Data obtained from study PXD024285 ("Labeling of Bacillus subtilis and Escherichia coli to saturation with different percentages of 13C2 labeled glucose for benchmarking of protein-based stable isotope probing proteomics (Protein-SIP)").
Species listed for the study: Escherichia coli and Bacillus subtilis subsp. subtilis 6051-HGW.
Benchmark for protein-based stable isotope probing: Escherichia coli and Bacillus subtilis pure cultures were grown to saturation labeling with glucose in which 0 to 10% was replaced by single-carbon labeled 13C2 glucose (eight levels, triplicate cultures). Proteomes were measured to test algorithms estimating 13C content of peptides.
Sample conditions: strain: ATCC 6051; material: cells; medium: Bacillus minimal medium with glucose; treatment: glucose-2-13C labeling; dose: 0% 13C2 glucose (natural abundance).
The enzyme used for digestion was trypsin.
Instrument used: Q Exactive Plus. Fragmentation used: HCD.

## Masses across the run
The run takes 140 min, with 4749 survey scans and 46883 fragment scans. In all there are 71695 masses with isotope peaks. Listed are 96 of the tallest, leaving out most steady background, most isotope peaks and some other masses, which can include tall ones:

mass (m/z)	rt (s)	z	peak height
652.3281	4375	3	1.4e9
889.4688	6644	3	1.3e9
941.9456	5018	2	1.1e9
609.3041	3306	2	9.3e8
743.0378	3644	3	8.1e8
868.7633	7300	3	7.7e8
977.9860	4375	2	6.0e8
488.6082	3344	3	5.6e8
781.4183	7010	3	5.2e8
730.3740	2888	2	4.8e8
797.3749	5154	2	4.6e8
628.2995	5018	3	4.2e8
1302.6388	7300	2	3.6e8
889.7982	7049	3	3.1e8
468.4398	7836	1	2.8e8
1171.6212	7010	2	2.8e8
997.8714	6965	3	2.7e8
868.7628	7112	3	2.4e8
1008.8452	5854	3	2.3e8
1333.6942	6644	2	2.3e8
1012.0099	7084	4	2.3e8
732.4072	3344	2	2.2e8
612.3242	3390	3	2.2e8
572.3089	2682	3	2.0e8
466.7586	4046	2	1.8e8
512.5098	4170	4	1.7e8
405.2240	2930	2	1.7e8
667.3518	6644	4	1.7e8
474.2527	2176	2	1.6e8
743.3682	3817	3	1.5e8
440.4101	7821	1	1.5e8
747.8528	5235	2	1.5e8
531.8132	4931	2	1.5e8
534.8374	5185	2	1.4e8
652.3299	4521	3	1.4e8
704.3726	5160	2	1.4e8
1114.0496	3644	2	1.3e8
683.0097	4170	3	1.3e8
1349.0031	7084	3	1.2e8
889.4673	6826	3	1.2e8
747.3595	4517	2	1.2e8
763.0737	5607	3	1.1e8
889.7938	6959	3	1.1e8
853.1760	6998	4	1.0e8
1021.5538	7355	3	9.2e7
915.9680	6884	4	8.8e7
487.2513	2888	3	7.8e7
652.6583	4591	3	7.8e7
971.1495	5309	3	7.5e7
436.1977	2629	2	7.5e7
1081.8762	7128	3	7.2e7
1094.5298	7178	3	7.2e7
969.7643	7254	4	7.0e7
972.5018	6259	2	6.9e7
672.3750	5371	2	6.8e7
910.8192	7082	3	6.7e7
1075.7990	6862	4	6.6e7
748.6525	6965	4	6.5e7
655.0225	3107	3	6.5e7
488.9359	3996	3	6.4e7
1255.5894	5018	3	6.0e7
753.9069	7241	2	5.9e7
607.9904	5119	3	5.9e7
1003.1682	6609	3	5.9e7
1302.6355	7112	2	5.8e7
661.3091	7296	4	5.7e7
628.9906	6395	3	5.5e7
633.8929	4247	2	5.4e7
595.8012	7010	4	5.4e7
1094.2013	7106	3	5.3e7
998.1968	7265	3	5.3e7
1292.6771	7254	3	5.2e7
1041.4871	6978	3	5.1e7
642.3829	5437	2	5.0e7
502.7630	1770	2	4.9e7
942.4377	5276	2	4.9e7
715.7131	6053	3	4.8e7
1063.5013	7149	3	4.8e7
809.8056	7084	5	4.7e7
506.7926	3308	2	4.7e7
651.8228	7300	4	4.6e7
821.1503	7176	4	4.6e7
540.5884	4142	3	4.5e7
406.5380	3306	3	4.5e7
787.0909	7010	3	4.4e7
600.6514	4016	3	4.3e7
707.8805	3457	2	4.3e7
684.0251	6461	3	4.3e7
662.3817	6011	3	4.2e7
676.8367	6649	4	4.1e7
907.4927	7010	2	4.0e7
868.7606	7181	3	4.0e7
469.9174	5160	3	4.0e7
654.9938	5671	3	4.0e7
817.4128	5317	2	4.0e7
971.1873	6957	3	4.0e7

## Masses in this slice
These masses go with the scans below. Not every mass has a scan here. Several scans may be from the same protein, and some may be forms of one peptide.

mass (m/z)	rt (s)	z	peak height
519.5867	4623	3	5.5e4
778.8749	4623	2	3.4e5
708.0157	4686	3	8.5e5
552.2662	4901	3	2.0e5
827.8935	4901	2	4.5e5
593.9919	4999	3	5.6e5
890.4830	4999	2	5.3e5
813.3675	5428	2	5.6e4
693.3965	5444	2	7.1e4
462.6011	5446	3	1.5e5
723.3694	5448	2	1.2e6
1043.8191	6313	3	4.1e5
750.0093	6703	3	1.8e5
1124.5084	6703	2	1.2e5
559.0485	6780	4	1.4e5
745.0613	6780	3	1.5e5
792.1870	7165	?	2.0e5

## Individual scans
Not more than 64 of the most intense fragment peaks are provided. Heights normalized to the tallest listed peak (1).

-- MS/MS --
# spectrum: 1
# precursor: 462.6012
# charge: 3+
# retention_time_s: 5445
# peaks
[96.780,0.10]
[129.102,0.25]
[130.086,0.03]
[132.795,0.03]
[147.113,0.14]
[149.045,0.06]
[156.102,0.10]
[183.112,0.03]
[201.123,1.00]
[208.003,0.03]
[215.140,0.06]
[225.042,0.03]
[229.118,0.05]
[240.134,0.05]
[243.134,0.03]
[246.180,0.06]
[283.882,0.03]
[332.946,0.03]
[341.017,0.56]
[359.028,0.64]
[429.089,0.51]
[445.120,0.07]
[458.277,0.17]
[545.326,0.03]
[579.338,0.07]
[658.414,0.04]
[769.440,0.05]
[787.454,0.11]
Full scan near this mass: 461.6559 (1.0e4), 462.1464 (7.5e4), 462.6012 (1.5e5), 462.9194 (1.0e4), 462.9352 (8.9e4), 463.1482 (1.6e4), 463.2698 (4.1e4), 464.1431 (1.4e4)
Peak annotations: 147.113: y1 +K, 246.180: y2 +V, 545.326: y5 +EAV, 658.414: y6 +I, 787.454: y7 +E, 458.277: y8^2 +K, 579.338: y10^2 +LE, 229.118: b2 +DI, 129.102: y1-H2O, 130.086: y1-NH3, 769.440: y7-H2O, 201.123: a2, 215.140: int(LE-CO), 243.134: int(LE)
Peptide candidates:
* DILEKEIEAVVK (confident)

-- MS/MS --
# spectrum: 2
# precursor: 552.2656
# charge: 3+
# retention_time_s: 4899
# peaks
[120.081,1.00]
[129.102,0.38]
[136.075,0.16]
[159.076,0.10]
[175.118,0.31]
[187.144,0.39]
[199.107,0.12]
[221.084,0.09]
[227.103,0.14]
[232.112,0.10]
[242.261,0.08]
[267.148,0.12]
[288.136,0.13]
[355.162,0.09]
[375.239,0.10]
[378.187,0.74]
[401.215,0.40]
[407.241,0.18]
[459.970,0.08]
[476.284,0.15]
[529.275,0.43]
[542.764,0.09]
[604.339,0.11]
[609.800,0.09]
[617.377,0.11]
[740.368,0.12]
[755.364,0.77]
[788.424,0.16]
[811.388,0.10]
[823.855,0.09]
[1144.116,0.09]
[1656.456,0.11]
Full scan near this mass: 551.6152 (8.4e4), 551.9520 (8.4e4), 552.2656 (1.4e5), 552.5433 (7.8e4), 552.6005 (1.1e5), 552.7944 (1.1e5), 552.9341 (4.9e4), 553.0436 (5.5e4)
Peak annotations: 175.118: y1 +R, 401.215: y3 +PE, 529.275: y4 +Q, 755.364: y6 +PE, 378.187: y6^2, 159.076: b2 +GT, 288.136: b3-H2O, 199.107: int(PE-CO), 227.103: int(PE), 355.162: int(PEQ), 120.081: immonium F
Peptide candidates:
* GTFFFTGAAPEQPER (probable)

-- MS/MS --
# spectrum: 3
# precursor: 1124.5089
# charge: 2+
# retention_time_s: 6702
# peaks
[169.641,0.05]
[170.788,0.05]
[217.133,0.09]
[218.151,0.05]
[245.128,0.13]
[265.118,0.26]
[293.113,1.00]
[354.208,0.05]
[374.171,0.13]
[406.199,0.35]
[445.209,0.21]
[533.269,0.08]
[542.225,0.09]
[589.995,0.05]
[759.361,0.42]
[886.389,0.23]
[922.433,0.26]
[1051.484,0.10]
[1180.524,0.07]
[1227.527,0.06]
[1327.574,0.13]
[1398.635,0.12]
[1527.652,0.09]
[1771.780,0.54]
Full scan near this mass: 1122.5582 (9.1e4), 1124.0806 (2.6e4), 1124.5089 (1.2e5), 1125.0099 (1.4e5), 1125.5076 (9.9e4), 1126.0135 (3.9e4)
Peak annotations: 218.151: y2 +AK, 533.269: y4 +WE, 759.361: y6 +PE, 922.433: y7 +Y, 1051.484: y8 +E, 1180.524: y9 +E, 1327.574: y10 +F, 1398.635: y11 +A, 1527.652: y12 +E, 1771.780: y14 +PF, 886.389: y14^2, 293.113: b2 +YE, 406.199: b3 +L, 265.118: a2, 217.133: int(PF-CO), 245.128: int(PF), 374.171: int(PFE), 445.209: int(APFE), 542.225: int(PEWE)
Peptide candidates:
* YELAPFEAFEEYPEWEAK (confident)

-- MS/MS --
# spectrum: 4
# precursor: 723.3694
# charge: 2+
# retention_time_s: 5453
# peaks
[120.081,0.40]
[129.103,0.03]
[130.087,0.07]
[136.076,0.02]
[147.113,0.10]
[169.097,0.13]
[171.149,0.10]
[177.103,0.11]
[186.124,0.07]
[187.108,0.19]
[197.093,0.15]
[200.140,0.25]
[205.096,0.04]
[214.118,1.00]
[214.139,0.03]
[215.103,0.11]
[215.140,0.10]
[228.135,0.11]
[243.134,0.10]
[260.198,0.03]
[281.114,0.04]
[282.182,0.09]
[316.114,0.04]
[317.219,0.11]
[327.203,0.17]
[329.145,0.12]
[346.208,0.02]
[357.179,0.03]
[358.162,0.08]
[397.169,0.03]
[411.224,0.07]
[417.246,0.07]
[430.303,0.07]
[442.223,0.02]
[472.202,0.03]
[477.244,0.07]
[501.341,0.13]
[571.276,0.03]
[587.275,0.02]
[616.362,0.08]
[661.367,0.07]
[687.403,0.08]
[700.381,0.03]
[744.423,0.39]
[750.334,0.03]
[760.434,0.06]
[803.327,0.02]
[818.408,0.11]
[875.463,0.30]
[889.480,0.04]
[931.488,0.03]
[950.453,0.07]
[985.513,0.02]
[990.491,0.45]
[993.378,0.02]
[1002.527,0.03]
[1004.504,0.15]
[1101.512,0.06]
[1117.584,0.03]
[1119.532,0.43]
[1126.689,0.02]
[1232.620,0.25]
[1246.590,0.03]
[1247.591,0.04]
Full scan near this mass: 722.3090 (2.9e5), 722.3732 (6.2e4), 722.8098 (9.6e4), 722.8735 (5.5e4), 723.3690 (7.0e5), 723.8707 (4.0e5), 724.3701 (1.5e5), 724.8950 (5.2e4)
Peak annotations: 147.113: y1 +K, 346.208: y3 +AQ, 417.246: y4 +A, 661.367: y6 +MI, 760.434: y7 +V, 889.480: y8 +E, 1004.504: y9 +D, 1117.584: y10 +L, 215.103: b2 +DV, 329.145: b3 +N, 442.223: b4 +L, 129.103: y1-H2O, 130.087: y1-NH3, 197.093: b2-H2O, 187.108: a2
Peptide candidates:
* DVNLDEVMIAAQK (confident)

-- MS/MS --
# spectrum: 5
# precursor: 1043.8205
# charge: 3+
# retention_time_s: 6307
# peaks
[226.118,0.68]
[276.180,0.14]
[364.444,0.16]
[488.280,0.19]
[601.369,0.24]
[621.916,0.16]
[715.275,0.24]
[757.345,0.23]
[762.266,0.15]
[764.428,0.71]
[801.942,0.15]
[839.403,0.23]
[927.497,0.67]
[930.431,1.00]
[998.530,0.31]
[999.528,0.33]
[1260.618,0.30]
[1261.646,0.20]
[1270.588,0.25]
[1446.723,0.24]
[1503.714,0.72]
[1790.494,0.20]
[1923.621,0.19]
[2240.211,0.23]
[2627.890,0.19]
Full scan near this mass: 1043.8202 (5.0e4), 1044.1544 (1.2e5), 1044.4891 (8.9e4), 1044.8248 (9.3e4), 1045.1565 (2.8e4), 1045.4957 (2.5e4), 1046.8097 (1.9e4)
Peak annotations: 488.280: y4, 601.369: y5 +L, 764.428: y6 +Y, 927.497: y7 +Y, 998.530: y8 +A, 1260.618: y10 +DF, 1503.714: y13 +GGE, 930.431: y16^2 +PQM, 757.345: b7, 1270.588: b12, 226.118: int(PQ), 999.528: y8 iso1
Peptide candidates:
* NTEGVQQVIDGEPQMGGEDFAYYLQNVK (probable)

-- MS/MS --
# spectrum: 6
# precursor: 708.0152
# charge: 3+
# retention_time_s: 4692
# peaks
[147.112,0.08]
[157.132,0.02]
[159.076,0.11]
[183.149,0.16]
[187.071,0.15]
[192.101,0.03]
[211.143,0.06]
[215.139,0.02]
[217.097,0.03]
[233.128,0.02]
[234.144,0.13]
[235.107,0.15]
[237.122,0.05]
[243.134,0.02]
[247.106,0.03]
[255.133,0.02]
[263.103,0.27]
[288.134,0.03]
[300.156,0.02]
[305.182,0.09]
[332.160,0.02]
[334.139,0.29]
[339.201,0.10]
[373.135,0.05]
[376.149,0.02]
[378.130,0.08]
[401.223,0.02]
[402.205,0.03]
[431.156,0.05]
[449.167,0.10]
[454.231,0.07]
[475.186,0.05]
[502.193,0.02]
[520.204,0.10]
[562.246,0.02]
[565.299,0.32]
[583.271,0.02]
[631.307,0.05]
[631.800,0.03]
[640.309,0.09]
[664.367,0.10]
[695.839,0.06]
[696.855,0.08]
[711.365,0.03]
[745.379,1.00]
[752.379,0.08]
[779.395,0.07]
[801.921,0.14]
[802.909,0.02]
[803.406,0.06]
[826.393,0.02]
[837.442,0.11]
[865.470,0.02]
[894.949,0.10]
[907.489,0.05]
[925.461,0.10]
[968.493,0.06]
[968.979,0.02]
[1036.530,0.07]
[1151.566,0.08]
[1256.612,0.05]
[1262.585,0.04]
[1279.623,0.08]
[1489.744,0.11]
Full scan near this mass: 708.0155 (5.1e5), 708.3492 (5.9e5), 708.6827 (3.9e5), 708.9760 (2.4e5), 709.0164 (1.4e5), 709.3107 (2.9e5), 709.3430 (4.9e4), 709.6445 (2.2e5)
Peak annotations: 147.112: y1 +K, 234.144: y2 +S, 305.182: y3 +A, 565.299: y5 +PY, 664.367: y6 +V, 779.395: y7 +D, 907.489: y8 +K, 1036.530: y9 +E, 1151.566: y10 +D, 1279.623: y11 +Q, 640.309: y11^2, 696.855: y12^2 +I, 1489.744: y13 +P, 745.379: y13^2, 801.921: y14^2 +L, 837.442: y15^2 +A, 894.949: y16^2 +D, 968.493: y17^2 +F, 187.071: b2 +AD, 334.139: b3 +F, 449.167: b4 +D, 520.204: b5 +A, 1262.585: y11-NH3, 631.307: y11-H2O^2, 631.800: y11-NH3^2, 431.156: b4-H2O, 502.193: b5-H2O, 159.076: a2, 183.149: int(LP-CO), 211.143: int(LP), 235.107: int(YA), 263.103: int(DF), 300.156: int(DAL), 332.160: int(PYA), 339.201: int(PIQ), 373.135: int(QDE), 378.130: int(DFD), 454.231: int(PIQD), 583.271: int(PIQDE), 711.365: int(PIQDEK)
Peptide candidates:
* ADFDALPIQDEKDVPYASK (confident)

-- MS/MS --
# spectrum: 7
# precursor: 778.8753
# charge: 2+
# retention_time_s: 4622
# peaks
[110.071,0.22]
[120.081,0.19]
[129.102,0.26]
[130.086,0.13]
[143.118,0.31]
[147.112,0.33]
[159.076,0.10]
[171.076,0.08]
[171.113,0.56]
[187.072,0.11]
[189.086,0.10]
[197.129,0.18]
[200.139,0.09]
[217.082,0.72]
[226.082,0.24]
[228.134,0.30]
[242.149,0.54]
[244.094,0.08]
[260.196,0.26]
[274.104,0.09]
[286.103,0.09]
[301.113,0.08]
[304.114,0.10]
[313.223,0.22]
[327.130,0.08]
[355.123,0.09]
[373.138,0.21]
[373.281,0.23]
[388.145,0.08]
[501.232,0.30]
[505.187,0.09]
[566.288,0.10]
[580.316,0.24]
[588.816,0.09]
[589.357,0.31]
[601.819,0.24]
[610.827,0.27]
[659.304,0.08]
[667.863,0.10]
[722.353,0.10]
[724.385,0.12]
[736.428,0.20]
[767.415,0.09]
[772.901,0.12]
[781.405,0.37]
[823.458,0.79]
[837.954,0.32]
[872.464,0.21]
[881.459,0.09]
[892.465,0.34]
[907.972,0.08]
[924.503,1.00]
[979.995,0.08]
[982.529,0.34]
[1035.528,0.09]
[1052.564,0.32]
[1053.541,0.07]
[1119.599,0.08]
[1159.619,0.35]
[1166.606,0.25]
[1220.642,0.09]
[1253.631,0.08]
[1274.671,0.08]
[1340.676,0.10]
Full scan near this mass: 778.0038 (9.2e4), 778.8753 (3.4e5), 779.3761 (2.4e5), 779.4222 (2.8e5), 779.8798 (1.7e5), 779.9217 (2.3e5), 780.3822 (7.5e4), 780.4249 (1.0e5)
Peak annotations: 147.112: y1 +K, 260.196: y2 +L, 373.281: y3 +L, 589.357: y5 +SE, 736.428: y6 +F, 823.458: y7 +S, 924.503: y8 +T, 1052.564: y9 +Q, 1166.606: y10 +N, 1253.631: y11 +S, 1340.676: y12 +S, 217.082: b2 +TD, 304.114: b3 +S, 505.187: b5 +SN, 129.102: y1-H2O, 130.086: y1-NH3, 1035.528: y9-NH3, 286.103: b3-H2O, 373.138: b4-H2O, 189.086: a2, 120.081: immonium F
Peptide candidates:
* TDSSNQTSFSELLK (confident)

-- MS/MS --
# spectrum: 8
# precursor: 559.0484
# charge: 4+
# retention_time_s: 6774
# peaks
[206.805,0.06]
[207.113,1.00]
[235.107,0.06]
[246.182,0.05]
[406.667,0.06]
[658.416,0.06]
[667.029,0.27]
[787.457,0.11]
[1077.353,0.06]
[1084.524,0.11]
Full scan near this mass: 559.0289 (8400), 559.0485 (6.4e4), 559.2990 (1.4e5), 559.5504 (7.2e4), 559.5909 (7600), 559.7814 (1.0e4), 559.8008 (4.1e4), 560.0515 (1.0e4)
Relative to scan 1, this peptide measures about 847.38 Da heavier. The peaks in common include that scan's y2, y6 and y7.
Peak annotations: 246.182: y2 +VK, 658.416: y6, 787.457: y7 +E, 667.029: y17^3, 235.107: b2 +SF, 207.113: a2
Peptide candidates:
* SFDENVRDILEKEIEAVVK (possible)

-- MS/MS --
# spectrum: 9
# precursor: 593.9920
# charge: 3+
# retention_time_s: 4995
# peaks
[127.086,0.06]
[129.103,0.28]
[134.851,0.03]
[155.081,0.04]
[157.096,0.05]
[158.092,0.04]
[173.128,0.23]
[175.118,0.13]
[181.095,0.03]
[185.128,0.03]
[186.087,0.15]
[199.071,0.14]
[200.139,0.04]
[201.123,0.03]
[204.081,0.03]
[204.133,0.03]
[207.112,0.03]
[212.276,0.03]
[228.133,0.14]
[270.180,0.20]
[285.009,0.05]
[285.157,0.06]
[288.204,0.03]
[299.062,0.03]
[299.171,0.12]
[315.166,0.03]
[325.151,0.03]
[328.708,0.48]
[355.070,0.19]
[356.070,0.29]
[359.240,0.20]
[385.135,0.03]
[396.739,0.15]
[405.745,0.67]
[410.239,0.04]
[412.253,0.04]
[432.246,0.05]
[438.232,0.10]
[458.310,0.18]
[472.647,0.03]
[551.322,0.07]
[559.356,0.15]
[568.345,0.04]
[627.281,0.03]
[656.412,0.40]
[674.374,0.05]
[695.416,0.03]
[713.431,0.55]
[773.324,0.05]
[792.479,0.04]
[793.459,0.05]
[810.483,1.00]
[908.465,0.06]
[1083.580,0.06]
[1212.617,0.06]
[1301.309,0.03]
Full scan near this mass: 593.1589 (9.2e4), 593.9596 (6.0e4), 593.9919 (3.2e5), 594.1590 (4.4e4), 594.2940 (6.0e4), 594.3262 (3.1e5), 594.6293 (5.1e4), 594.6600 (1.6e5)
Peak annotations: 175.118: y1 +R, 288.204: y2 +L, 359.240: y3 +A, 458.310: y4 +V, 559.356: y5 +T, 656.412: y6 +P, 328.708: y6^2, 713.431: y7 +G, 810.483: y8 +P, 405.745: y8^2, 1083.580: y11 +GSE, 1212.617: y12 +E, 157.096: b2 +GV, 270.180: b3 +L, 568.345: b6 +ANI, 158.092: y1-NH3, 695.416: y7-H2O, 792.479: y8-H2O, 793.459: y8-NH3, 396.739: y8-H2O^2, 438.232: b5-NH3, 551.322: b6-NH3, 129.103: a2, 127.086: int(PG-CO), 155.081: int(PG), 173.128: int(TV-CO), 185.128: int(LA), 186.087: int(AN), 200.139: int(NI-CO), 201.123: int(TV), 228.133: int(NI), 299.171: int(LAN), 412.253: int(LANI)
Peptide candidates:
* GVLANIEGSEPGPTVALR (confident)

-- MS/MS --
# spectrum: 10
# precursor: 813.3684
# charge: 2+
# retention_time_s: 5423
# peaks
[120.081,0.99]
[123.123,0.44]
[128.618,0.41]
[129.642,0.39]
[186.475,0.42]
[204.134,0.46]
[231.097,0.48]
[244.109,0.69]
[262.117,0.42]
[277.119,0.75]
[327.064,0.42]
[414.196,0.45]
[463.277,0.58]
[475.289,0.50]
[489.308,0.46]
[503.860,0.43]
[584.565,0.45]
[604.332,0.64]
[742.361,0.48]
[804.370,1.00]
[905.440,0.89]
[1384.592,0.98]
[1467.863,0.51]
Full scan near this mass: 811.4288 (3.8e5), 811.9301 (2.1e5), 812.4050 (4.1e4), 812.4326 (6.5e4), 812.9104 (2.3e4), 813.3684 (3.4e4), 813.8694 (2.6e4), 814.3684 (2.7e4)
Peak annotations: 905.440: y7, 1384.592: y11, 414.196: b4, 804.370: parent-H2O^2, 120.081: immonium F
Peptide candidates:
* QLDGC[+57.0215]FEEMVEIR (probable)

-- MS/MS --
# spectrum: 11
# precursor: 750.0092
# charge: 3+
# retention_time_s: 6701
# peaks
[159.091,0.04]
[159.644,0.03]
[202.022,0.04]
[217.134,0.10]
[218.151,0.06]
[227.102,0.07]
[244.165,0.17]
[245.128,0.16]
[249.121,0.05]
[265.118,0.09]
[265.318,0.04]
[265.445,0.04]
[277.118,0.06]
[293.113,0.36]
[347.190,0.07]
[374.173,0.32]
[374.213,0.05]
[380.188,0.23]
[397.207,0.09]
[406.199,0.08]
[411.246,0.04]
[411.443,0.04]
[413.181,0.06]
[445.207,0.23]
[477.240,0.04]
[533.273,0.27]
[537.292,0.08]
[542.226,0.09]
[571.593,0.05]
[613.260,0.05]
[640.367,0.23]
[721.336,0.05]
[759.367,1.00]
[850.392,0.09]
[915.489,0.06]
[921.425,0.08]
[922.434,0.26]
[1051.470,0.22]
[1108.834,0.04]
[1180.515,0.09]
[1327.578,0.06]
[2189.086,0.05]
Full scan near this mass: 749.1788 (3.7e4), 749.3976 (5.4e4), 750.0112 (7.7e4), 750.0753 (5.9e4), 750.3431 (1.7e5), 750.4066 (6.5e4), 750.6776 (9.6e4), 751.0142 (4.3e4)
The same neutral mass as scan 3, at another charge and at about the same time. The peaks in common include that scan's b3, y2, y4, y6, y7, y8, y9 and y10.
Peak annotations: 218.151: y2 +AK, 347.190: y3 +E, 533.273: y4 +W, 759.367: y6 +PE, 380.188: y6^2, 922.434: y7 +Y, 1051.470: y8 +E, 1180.515: y9 +E, 1327.578: y10 +F, 293.113: b2 +YE, 406.199: b3 +L, 477.240: b4 +A, 850.392: b7 +PFE, 921.425: b8 +A, 265.118: a2, 217.134: int(PF-CO), 227.102: int(PE), 245.128: int(PF), 249.121: int(FE-CO), 277.118: int(FE), 374.173: int(PFE), 413.181: int(PEW), 445.207: int(APFE), 542.226: int(PEWE), 613.260: int(PEWEA), 159.091: immonium W
Peptide candidates:
* YELAPFEAFEEYPEWEAK (confident)

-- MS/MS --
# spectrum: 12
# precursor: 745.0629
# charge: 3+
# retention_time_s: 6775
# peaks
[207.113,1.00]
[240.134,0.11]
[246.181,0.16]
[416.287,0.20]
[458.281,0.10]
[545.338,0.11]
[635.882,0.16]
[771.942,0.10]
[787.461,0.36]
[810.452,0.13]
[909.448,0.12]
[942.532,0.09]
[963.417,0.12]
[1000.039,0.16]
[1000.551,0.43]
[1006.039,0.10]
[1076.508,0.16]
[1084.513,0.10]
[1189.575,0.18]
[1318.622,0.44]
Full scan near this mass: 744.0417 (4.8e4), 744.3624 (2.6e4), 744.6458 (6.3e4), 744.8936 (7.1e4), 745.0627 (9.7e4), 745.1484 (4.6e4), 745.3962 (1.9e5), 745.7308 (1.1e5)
Relative to scan 1, the neutral mass is about 847.39 Da heavier. Recurring here: scan 1's y2, y5, y7 and y8^2. Moved by the same mass: that scan's b2 to 1076.508 (b9 here).
Peak annotations: 246.181: y2 +VK, 416.287: y4 +AV, 545.338: y5 +E, 787.461: y7 +EI, 458.281: y8^2 +K, 635.882: y11^2 +ILE, 942.532: y16^2, 1000.039: y17^2 +D, 963.417: b8, 1076.508: b9 +I, 1189.575: b10 +L, 1318.622: b11 +E, 909.448: b15^2, 207.113: a2
Peptide candidates:
* SFDENVRDILEKEIEAVVK (confident)

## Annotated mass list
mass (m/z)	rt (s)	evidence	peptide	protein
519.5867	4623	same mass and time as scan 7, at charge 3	TDSSNQTSFSELLK	fliE
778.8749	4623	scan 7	TDSSNQTSFSELLK	fliE
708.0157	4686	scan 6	ADFDALPIQDEKDVPYASK	yhaA
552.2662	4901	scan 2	GTFFFTGAAPEQPER	yhaA
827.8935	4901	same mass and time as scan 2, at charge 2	GTFFFTGAAPEQPER	yhaA
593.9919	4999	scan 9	GVLANIEGSEPGPTVALR	yhaA
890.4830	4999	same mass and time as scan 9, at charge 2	GVLANIEGSEPGPTVALR	yhaA
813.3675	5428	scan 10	QLDGC[+57.0215]FEEMVEIR	yhaA
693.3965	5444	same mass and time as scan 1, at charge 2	DILEKEIEAVVK	yhaA
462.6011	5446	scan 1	DILEKEIEAVVK	yhaA
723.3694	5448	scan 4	DVNLDEVMIAAQK	fliE
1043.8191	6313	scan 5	NTEGVQQVIDGEPQMGGEDFAYYLQNVK	yhaA
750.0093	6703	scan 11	YELAPFEAFEEYPEWEAK	ampS
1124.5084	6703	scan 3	YELAPFEAFEEYPEWEAK	ampS
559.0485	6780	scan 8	SFDENVRDILEKEIEAVVK (uncertain)	yhaA, if the peptide is right
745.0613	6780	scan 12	SFDENVRDILEKEIEAVVK	yhaA
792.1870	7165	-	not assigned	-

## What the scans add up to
- Scans 1, 2, 5, 6, 9, 10 and 12: 7 peptides of Putative amidohydrolase YhaA (yhaA, O07598). These scans cover residues 13-25, 64-100, 266-284 and 321-363 of its 396 residues. Scan 8 may belong here too.
- Scans 4 and 7: 2 peptides of Flagellar hook-basal body complex protein FliE (fliE, P24502). These scans cover residues 29-42 and 67-79 of its 106 residues.